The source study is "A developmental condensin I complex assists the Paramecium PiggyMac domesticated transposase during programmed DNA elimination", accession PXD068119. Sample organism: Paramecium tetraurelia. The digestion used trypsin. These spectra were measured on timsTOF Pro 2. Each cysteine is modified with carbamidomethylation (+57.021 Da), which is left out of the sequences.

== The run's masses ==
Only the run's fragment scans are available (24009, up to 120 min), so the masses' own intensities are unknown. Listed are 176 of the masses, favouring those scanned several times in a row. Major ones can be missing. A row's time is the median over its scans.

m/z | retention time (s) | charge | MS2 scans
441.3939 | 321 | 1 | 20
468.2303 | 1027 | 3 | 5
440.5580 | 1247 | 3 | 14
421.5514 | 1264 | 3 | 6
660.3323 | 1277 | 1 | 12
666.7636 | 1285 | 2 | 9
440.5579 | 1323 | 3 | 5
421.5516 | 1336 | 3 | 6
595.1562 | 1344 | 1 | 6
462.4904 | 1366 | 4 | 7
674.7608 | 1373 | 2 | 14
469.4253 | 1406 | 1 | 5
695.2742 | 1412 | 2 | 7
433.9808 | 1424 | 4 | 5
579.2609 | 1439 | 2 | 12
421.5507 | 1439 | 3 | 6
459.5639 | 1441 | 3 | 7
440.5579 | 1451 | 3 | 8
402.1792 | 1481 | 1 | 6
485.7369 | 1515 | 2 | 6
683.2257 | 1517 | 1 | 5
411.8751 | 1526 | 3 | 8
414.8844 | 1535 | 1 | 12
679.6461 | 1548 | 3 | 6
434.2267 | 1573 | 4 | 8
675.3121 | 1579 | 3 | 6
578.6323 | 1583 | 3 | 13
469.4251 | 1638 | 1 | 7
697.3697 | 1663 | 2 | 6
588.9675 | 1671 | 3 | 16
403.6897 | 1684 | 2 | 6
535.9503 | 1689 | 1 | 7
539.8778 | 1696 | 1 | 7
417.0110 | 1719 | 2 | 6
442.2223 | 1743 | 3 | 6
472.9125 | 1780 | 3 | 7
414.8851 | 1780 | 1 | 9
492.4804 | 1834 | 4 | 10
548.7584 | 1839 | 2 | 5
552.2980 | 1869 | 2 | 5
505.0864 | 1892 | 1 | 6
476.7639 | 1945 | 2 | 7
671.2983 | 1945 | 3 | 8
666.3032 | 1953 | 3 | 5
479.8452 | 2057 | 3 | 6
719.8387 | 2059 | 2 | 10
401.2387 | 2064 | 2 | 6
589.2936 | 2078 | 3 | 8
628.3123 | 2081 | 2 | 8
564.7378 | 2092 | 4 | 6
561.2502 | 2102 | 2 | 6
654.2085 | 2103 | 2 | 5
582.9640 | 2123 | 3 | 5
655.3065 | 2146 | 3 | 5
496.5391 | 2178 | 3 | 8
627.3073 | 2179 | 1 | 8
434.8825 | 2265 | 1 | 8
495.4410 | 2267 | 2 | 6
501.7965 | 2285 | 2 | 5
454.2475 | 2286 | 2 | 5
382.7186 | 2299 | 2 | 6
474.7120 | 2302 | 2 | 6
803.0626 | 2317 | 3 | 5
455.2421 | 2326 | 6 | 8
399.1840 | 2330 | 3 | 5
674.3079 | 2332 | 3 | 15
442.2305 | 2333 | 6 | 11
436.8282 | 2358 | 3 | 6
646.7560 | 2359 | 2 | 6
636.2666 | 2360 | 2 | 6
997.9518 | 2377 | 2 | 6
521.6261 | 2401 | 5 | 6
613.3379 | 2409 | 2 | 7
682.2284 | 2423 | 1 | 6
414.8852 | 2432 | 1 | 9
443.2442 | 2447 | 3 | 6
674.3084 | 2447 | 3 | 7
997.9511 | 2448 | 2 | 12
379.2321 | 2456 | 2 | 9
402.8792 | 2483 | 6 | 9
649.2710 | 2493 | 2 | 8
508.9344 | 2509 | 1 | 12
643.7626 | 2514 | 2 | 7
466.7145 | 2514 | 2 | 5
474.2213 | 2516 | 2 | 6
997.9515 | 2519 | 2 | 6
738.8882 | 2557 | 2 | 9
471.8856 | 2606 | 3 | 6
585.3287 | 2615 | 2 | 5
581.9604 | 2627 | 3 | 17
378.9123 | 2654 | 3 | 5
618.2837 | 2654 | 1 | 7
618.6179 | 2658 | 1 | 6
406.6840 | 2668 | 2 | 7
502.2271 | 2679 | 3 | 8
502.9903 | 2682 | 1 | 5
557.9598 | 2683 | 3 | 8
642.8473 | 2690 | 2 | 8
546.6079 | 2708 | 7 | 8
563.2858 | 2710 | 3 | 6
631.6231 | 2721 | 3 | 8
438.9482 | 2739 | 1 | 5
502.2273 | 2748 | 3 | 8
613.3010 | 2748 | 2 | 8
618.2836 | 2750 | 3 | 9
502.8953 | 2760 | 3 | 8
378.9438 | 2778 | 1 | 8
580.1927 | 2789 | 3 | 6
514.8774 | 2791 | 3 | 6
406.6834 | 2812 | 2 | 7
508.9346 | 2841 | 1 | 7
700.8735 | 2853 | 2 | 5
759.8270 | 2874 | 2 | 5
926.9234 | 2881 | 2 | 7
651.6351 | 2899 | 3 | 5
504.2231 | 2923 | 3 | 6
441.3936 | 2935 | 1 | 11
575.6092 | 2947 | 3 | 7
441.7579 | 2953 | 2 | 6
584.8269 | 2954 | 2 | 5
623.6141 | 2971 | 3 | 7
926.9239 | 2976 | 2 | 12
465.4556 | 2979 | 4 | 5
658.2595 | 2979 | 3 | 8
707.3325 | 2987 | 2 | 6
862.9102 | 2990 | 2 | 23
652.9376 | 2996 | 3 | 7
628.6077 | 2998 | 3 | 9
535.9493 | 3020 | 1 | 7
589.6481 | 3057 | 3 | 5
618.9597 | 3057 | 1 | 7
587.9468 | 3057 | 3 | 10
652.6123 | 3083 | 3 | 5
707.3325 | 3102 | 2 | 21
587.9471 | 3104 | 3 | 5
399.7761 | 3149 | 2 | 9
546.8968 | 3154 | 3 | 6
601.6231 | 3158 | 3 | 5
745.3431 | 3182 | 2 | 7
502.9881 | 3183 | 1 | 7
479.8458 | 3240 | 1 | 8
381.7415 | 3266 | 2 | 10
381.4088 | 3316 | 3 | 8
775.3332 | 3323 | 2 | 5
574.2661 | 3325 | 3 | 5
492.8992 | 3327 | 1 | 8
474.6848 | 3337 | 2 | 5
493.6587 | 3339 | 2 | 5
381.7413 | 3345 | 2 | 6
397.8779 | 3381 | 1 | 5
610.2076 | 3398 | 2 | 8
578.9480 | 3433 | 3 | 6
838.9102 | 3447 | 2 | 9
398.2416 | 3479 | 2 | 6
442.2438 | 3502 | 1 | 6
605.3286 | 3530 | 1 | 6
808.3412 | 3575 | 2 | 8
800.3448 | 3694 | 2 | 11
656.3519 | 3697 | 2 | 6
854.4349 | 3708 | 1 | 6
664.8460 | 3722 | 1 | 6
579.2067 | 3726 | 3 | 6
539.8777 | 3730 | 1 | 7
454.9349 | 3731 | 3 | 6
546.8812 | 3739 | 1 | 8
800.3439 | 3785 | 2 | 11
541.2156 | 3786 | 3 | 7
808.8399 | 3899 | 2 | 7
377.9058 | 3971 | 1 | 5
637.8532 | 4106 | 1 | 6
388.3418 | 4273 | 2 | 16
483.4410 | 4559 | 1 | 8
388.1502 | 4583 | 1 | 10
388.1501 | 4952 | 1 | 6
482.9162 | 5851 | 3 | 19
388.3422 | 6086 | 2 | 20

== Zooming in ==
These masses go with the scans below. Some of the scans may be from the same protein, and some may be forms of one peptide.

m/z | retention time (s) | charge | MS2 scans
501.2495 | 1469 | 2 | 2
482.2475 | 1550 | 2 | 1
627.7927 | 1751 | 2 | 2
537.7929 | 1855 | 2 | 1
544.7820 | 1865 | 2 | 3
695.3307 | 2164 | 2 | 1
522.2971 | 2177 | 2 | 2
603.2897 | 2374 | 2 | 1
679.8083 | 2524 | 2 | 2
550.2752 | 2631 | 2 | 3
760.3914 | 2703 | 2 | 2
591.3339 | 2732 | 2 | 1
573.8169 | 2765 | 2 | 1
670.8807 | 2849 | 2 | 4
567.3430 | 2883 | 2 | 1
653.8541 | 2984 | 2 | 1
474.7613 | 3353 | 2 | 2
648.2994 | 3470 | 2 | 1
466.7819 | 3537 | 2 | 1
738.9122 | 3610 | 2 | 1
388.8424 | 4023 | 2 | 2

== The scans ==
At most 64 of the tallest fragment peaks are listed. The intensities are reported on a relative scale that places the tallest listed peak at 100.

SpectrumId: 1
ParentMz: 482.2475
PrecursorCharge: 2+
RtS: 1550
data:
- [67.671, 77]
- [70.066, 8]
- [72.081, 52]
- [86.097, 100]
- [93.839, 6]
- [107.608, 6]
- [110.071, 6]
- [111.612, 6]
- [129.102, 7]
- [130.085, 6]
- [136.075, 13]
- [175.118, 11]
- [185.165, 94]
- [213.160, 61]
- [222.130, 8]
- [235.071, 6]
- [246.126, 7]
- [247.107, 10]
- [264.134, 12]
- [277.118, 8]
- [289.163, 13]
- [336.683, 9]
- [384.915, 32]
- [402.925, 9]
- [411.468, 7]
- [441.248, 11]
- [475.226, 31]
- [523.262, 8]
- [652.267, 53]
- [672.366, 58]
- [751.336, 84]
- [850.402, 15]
Candidate sequences: unassigned

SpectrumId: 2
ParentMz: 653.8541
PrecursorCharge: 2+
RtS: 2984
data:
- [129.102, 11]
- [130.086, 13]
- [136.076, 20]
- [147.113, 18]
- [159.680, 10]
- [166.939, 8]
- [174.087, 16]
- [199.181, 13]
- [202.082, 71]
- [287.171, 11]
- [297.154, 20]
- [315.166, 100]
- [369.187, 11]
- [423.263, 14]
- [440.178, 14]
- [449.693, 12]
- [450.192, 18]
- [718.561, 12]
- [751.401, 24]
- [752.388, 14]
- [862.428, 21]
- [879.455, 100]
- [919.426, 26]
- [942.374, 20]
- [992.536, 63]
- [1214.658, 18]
Candidate sequences: {"NSLIQDNVYIK": "high"}
From: Uncharacterized protein (GSPATT00000747001, A0CJR8)
Peak labels: y1 (147.113); y3 (423.263); y6 (751.401); y7 (879.455); y8 (992.536); b2 (202.082); b3 (315.166); y1-H2O (129.102); y1-NH3 (130.086); y7-NH3 (862.428); b3-H2O (297.154); a2 (174.087); a3 (287.171); immonium Y (136.076)

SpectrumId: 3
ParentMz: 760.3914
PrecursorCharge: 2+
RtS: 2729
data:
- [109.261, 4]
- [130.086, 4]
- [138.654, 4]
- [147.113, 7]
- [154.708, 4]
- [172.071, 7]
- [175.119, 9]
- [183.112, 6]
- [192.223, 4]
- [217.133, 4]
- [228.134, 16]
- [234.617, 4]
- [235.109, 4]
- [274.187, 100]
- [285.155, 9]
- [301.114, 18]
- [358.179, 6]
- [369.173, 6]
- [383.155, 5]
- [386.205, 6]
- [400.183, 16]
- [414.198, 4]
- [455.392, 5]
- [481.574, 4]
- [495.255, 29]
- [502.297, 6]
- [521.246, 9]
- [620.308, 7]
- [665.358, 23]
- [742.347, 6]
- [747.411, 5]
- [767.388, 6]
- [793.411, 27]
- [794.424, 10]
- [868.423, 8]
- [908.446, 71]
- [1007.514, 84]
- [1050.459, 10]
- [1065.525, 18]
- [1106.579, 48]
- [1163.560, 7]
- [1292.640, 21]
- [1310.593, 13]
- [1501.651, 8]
Candidate sequences: {"INGEVVDGAGIGGYAK": "high"}
From: NAD(P) transhydrogenase, mitochondrial (GSPATT00003120001, A0DYN5)
Peak labels: y1 (147.113); y5 (495.255); y7 (665.358); y10 (908.446); y11 (1007.514); y12 (1106.579); y14 (1292.640); b2 (228.134); b3 (285.155); b4 (414.198); y1-NH3 (130.086); b12-NH3 (1065.525); a4 (386.205); int NG (172.071); int YA (235.109); int NGE (301.114); int NGEV (400.183)

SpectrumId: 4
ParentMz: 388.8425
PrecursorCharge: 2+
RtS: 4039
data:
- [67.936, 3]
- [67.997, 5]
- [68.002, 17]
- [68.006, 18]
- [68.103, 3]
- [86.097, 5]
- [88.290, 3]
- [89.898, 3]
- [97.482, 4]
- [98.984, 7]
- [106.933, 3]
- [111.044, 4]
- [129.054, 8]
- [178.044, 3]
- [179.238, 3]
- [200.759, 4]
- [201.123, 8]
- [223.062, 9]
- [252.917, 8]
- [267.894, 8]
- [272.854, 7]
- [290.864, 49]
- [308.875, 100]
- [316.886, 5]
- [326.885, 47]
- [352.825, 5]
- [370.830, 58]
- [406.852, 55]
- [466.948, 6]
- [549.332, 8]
Candidate sequences: unknown

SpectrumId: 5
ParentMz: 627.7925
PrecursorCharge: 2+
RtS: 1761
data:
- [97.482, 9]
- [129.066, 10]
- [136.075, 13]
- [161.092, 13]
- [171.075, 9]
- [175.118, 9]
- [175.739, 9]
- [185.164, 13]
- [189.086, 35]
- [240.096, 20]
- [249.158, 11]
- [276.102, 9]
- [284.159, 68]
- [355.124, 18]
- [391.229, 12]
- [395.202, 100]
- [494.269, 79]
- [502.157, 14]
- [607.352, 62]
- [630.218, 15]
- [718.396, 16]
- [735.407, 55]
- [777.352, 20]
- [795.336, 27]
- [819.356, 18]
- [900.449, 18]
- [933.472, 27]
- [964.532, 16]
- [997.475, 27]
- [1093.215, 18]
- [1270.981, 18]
Candidate sequences: {"EQDM[Oxidation]QIVGYR": "high"}
From: Translocon Sec61/SecY plug domain-containing protein (GSPATT00036723001, A0CAX5)
Peak labels: y1 (175.118); y3 (395.202); y4 (494.269); y5 (607.352); y6 (735.407); y8 (997.475); y8-CH4SO (933.472); b2-H2O (240.096); b3-H2O (355.124); b4-H2O (502.157); b5-H2O (630.218); int M[Oxidation]Q (276.102); immonium Y (136.075)

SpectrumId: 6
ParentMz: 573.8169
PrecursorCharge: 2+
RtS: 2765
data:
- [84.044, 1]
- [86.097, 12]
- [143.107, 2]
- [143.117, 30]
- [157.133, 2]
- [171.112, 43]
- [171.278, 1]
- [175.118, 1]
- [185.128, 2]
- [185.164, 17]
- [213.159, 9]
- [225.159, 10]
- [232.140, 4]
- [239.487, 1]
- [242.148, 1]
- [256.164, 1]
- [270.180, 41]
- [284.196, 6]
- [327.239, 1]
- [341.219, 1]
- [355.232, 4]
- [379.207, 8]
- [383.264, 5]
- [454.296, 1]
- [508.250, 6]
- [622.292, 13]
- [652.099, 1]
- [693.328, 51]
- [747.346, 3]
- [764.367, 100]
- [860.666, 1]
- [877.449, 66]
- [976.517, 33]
Candidate sequences: {"AVVLAANEFGR": "high"}
From: NAD(P) transhydrogenase, mitochondrial (GSPATT00003120001, A0DYN5)
Peak labels: y1 (175.118); y2 (232.140); y3 (379.207); y4 (508.250); y5 (622.292); y6 (693.328); y7 (764.367); y8 (877.449); y9 (976.517); b2 (171.112); b3 (270.180); b4 (383.264); b5 (454.296); y7-NH3 (747.346); a2 (143.117); int LA-CO (157.133); int LA (185.128); int VL-CO (185.164); int VL (213.159); int LAA (256.164); int VLA (284.196); int VLAA (355.232); immonium E-H2O (84.044); immonium L/I (86.097)

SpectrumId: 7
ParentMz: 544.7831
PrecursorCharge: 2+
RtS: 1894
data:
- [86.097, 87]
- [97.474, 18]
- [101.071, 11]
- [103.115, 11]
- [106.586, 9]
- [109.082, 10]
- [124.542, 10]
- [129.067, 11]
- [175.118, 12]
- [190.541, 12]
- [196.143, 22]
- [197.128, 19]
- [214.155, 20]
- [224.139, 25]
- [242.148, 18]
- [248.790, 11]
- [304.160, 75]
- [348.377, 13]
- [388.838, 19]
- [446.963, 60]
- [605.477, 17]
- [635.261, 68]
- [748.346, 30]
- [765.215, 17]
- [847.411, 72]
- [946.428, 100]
Candidate sequences: {"QIVIDTDER": "high"}
From: Uncharacterized protein (GSPATT00000747001, A0CJR8)
Peak labels: y1 (175.118); y2 (304.160); y5 (635.261); y6 (748.346); y7 (847.411); b2 (242.148); b2-H2O (224.139); a1 (101.071); a2 (214.155); immonium L/I (86.097)

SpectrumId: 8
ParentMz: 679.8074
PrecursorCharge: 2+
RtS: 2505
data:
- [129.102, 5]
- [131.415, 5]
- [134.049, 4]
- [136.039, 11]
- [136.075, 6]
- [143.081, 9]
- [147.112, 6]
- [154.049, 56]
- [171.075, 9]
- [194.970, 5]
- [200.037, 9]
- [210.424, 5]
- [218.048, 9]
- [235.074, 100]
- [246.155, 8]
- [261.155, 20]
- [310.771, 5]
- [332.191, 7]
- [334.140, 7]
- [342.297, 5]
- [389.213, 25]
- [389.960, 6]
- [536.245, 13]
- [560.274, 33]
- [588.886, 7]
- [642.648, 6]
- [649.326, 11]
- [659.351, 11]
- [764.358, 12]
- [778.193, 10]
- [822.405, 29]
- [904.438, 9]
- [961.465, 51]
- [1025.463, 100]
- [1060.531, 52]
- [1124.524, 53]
Candidate sequences: {"SM[Oxidation]VGGFDIM[Oxidation]GAGGK": "high"}
From: a variant or close relative of Beta/gamma crystallin 'Greek key' domain-containing protein (GSPATT00029566001, A0BK69)
Peak labels: y1 (147.112); y3 (261.155); y4 (332.191); y5 (389.213); y6 (536.245); y7 (649.326); y8 (764.358); y11 (1025.463); y12 (1124.524); b2 (235.074); b3 (334.140); y1-H2O (129.102); y11-CH4SO (961.465); y12-CH4SO (1060.531); b2-CH4SO (171.075)

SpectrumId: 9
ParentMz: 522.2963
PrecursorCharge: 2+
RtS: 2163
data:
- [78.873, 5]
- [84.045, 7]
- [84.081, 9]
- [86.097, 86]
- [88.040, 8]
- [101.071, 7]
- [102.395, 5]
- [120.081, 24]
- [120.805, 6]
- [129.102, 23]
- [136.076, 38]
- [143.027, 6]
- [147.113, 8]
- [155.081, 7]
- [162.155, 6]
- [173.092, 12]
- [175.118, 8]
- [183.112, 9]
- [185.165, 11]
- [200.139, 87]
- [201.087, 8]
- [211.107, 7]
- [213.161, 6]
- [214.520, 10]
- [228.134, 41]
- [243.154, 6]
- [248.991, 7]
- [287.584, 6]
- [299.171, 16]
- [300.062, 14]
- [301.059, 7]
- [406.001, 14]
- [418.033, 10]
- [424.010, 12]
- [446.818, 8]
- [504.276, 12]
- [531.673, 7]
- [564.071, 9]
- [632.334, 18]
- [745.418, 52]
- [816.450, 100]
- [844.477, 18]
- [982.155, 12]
Candidate sequences: {"NLAIQEVTR": "fairly high"}
From: Uncharacterized protein (GSPATT00039638001, A0DLT9)
Peak labels: y1 (175.118); y4 (504.276); y5 (632.334); y6 (745.418); y7 (816.450); b2 (228.134); b3 (299.171); b2-NH3 (211.107); a2 (200.139); immonium E-H2O (84.045); immonium L/I (86.097); immonium Q (101.071)

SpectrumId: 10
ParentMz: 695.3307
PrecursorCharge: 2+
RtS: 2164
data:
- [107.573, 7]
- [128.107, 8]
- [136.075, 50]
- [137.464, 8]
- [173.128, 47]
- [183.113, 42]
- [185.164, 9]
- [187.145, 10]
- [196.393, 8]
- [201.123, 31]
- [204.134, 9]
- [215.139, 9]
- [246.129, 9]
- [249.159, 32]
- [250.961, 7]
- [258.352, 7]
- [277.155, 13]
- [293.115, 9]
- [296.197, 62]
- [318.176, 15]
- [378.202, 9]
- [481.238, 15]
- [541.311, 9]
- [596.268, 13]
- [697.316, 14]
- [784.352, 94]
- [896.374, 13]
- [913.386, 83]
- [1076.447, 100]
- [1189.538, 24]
Candidate sequences: {"VTLYESTDYNGK": "high"}
From: Beta/gamma crystallin 'Greek key' domain-containing protein (GSPATT00029566001, A0BK69)
Peak labels: y2 (204.134); y3 (318.176); y4 (481.238); y5 (596.268); y6 (697.316); y7 (784.352); y8 (913.386); y9 (1076.447); y10 (1189.538); b2 (201.123); y8-NH3 (896.374); b2-H2O (183.113); b3-H2O (296.197); a2 (173.128); int TL-CO (187.145); int TL (215.139); int LY-CO (249.159); int LY (277.155); int YE (293.115); int TLY (378.202); immonium Y (136.075)

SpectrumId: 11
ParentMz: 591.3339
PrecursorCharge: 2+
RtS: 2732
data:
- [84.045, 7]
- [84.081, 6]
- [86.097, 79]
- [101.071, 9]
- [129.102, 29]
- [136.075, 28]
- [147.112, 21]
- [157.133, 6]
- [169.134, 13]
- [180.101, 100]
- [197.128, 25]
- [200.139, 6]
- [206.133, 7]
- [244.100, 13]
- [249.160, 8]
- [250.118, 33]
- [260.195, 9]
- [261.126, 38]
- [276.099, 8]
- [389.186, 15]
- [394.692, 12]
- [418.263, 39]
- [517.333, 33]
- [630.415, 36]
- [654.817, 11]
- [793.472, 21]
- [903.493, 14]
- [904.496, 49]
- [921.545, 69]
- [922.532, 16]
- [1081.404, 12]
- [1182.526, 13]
Candidate sequences: {"LM[Oxidation]QYIVGTIK": "high"}
From: NAD(P) transhydrogenase, mitochondrial (GSPATT00003120001, A0DYN5)
Peak labels: y1 (147.112); y2 (260.195); y4 (418.263); y5 (517.333); y6 (630.415); y7 (793.472); y8 (921.545); b2 (261.126); b3 (389.186); y1-H2O (129.102); b2-CH4SO (197.128); int M[Oxidation]Q (276.099); immonium Q-NH3 (84.045); immonium K-NH3 (84.081); immonium L/I (86.097); immonium Q (101.071); immonium Y (136.075)

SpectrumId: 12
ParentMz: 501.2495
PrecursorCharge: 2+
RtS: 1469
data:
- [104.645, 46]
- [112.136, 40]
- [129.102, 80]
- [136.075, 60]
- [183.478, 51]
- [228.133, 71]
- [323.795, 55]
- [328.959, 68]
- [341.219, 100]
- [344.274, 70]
Candidate sequences: {"GVALCCPPK": "medium"}
From: Choline transporter-like protein (GSPATT00019206001, A0DPQ7), if the peptide is right
Peak labels: b3 (228.133); b4 (341.219); a2 (129.102)

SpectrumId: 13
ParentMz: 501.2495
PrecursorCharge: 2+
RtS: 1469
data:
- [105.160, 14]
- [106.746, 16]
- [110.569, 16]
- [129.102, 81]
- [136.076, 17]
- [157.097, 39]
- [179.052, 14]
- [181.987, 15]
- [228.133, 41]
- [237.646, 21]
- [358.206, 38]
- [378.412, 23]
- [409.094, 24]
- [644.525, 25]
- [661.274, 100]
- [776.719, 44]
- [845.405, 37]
Candidate sequences: {"GVALCCPPK": "fairly high"}
From: Choline transporter-like protein (GSPATT00019206001, A0DPQ7)
Peak labels: y7 (845.405); b2 (157.097); b3 (228.133); b6 (661.274); a2 (129.102)

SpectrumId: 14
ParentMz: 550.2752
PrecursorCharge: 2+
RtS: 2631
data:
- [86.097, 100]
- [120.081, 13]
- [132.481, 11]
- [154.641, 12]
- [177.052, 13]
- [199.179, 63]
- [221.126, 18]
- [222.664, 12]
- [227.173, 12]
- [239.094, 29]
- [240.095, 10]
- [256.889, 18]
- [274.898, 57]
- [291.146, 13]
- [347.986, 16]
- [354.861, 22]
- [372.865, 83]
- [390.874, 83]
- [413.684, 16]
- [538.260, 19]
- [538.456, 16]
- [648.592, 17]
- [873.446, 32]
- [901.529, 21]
Candidate sequences: unknown

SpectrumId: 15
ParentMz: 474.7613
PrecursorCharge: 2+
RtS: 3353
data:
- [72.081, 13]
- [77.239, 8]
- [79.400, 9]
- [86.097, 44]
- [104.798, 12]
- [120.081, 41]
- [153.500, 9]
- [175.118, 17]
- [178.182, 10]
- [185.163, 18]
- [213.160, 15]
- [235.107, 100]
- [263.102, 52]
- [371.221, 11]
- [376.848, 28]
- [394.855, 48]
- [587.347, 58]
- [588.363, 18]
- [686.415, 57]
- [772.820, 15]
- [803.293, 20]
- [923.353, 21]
Candidate sequences: {"DFVLAVER": "fairly high"}
From: Beta/gamma crystallin 'Greek key' domain-containing protein (GSPATT00029566001, A0BK69)
Peak labels: y1 (175.118); y5 (587.347); y6 (686.415); b2 (263.102); a2 (235.107); int VL-CO (185.163); int VL (213.160); immonium V (72.081); immonium L/I (86.097); immonium F (120.081)

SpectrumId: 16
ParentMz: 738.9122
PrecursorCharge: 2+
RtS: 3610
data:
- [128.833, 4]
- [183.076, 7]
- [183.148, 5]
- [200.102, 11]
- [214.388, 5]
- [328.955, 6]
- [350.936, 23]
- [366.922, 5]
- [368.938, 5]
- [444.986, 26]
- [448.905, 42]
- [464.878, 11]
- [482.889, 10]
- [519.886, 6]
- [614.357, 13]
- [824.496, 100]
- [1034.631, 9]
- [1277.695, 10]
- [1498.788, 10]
Candidate sequences: {"AQEGGPIPLPTAIGR": "fairly high"}
From: Choline transporter-like protein (GSPATT00019206001, A0DPQ7)
Peak labels: y6 (614.357); y8 (824.496); y10 (1034.631); b2 (200.102); b2-NH3 (183.076)

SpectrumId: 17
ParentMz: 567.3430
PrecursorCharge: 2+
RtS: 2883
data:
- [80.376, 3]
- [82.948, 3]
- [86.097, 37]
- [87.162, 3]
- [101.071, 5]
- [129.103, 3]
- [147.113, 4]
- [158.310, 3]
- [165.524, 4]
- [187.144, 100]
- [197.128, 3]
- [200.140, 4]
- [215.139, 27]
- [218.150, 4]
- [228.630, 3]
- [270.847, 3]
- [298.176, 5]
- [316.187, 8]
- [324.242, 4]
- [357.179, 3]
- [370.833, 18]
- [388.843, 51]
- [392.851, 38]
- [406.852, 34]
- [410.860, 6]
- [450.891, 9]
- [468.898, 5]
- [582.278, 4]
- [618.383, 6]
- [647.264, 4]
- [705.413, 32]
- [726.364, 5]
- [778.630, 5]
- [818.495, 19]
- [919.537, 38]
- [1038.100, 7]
Candidate sequences: {"TLTISSTVLAK": "high"}
From: Cytochrome b (MT-CYB, P15585)
Peak labels: y1 (147.113); y2 (218.150); y6 (618.383); y7 (705.413); y8 (818.495); y9 (919.537); b2 (215.139); b3 (316.187); y1-H2O (129.103); y2-H2O (200.140); b2-H2O (197.128); b3-H2O (298.176); a2 (187.144); immonium L/I (86.097)

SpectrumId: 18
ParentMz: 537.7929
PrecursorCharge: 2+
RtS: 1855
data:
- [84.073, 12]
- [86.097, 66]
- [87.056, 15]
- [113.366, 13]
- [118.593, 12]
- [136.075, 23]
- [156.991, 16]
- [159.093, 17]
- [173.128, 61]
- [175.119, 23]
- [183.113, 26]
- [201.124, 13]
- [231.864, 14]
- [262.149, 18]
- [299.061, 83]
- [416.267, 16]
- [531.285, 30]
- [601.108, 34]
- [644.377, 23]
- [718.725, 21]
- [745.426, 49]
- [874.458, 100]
Candidate sequences: {"VTETIDQIR": "high"}
From: DNA-directed RNA polymerase subunit (PtRPB1, Q3SE61)
Peak labels: y1 (175.119); y3 (416.267); y4 (531.285); y5 (644.377); y6 (745.426); y7 (874.458); b2 (201.124); b2-H2O (183.113); a2 (173.128); immonium L/I (86.097)

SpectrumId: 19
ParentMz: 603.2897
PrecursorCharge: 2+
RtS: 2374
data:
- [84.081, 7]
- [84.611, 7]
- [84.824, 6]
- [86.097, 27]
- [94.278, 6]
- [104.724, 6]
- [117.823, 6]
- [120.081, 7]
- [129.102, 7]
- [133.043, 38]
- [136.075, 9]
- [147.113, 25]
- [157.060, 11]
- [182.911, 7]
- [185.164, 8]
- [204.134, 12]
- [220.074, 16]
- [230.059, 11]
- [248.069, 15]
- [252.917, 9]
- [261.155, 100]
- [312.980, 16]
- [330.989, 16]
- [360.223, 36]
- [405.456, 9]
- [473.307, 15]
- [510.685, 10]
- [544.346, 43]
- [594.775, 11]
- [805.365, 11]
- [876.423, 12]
Candidate sequences: {"CSNNWALVGGK": "high"}
From: a variant or close relative of Beta/gamma crystallin 'Greek key' domain-containing protein (GSPATT00029566001, A0BK69)
Peak labels: y1 (147.113); y2 (204.134); y3 (261.155); y4 (360.223); y5 (473.307); y6 (544.346); b2 (248.069); y1-H2O (129.102); b2-H2O (230.059); a1 (133.043); a2 (220.074); precursor-NH3++ (594.775); immonium K-NH3 (84.081); immonium L/I (86.097)

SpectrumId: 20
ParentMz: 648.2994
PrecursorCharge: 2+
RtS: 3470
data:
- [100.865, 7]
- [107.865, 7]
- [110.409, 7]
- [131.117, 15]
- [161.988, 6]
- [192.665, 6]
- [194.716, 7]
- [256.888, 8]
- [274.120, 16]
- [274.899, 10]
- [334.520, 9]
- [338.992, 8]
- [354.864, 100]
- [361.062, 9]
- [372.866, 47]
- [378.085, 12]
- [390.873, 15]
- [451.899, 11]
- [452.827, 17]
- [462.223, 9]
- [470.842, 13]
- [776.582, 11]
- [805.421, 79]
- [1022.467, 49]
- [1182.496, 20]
Candidate sequences: {"ICGCPVFEWK": "fairly high"}
From: Beta/gamma crystallin 'Greek key' domain-containing protein (GSPATT00029566001, A0BK69)
Peak labels: y6 (805.421); y8 (1022.467); y9 (1182.496); b2 (274.120)

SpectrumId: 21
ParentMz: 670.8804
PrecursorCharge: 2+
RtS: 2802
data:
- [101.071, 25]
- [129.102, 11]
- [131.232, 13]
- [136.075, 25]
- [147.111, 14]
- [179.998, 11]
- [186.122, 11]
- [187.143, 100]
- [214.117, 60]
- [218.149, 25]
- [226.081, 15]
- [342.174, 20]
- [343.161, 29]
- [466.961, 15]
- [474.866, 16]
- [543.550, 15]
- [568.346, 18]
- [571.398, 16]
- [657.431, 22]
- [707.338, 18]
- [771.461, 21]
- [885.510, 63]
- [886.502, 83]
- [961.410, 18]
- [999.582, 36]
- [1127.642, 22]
Candidate sequences: {"VNQILLNGNLDK": "fairly high"}
From: IBB domain-containing protein (GSPATT00007577001, A0CH70)
Peak labels: y1 (147.111); y8 (886.502); y9 (999.582); y10 (1127.642); b2 (214.117); b3 (342.174); b5 (568.346); y1-H2O (129.102); a2 (186.122); int NLD (343.161); immonium Q (101.071)

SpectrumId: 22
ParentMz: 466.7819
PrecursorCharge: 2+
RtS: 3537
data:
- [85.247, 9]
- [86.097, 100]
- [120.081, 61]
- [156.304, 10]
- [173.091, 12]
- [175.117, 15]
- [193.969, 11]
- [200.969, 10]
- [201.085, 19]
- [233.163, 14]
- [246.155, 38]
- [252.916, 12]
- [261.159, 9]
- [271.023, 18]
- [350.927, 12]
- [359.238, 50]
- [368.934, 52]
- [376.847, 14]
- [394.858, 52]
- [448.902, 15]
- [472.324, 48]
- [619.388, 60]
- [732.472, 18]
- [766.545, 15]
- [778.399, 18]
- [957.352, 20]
Candidate sequences: {"EAIFLIAR": "high"}
From: Choline transporter-like protein (GSPATT00019206001, A0DPQ7)
Peak labels: y1 (175.117); y2 (246.155); y3 (359.238); y4 (472.324); y5 (619.388); y6 (732.472); b2 (201.085); a2 (173.091); int IF-CO (233.163); int IF (261.159); immonium L/I (86.097); immonium F (120.081)

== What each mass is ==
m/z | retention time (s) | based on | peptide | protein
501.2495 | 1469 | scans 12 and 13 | GVALCCPPK | Choline transporter-like protein (A0DPQ7)
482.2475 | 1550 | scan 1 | unassigned | -
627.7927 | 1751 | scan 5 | EQDM[Oxidation]QIVGYR | Translocon Sec61/SecY plug domain-containing protein (A0CAX5)
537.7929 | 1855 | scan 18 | VTETIDQIR | PtRPB1
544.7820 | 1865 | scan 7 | QIVIDTDER | Uncharacterized protein (A0CJR8)
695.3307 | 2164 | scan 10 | VTLYESTDYNGK | Beta/gamma crystallin 'Greek key' domain-containing protein (A0BK69)
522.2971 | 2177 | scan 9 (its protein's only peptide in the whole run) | NLAIQEVTR | Uncharacterized protein (A0DLT9) (rests on one peptide)
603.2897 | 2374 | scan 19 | CSNNWALVGGK | a variant or close relative of Beta/gamma crystallin 'Greek key' domain-containing protein (A0BK69)
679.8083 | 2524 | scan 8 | SM[Oxidation]VGGFDIM[Oxidation]GAGGK | a variant or close relative of Beta/gamma crystallin 'Greek key' domain-containing protein (A0BK69)
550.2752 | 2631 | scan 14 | unassigned | -
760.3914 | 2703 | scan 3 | INGEVVDGAGIGGYAK | NAD(P) transhydrogenase, mitochondrial (A0DYN5)
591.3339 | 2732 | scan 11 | LM[Oxidation]QYIVGTIK | NAD(P) transhydrogenase, mitochondrial (A0DYN5)
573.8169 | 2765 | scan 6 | AVVLAANEFGR | NAD(P) transhydrogenase, mitochondrial (A0DYN5)
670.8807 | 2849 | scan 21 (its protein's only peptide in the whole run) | VNQILLNGNLDK | IBB domain-containing protein (A0CH70) (rests on one peptide)
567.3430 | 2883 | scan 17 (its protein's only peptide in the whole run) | TLTISSTVLAK | MT-CYB (rests on one peptide)
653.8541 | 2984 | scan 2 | NSLIQDNVYIK | Uncharacterized protein (A0CJR8)
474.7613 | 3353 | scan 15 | DFVLAVER | Beta/gamma crystallin 'Greek key' domain-containing protein (A0BK69)
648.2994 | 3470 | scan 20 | ICGCPVFEWK | Beta/gamma crystallin 'Greek key' domain-containing protein (A0BK69)
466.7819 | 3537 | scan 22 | EAIFLIAR | Choline transporter-like protein (A0DPQ7)
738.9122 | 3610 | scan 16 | AQEGGPIPLPTAIGR | Choline transporter-like protein (A0DPQ7)
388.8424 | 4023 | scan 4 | unassigned | -

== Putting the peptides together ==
- Scans 2 and 7: 2 peptides of Uncharacterized protein (GSPATT00000747001, A0CJR8). These scans cover residues 104-114 and 221-229 of its 341 residues.
- Scans 3, 6 and 11: 3 peptides of NAD(P) transhydrogenase, mitochondrial (GSPATT00003120001, A0DYN5). These scans cover residues 172-182, 247-262 and 368-377 of its 1044 residues.
- Scans 8, 10, 15, 19 and 20: 5 peptides of Beta/gamma crystallin 'Greek key' domain-containing protein (GSPATT00029566001, A0BK69) or of its close relatives.
- Scans 13, 16 and 22: 3 peptides of Choline transporter-like protein (GSPATT00019206001, A0DPQ7). These scans cover residues 420-434, 519-526 and 620-628 of its 636 residues. Scan 12 may belong here too.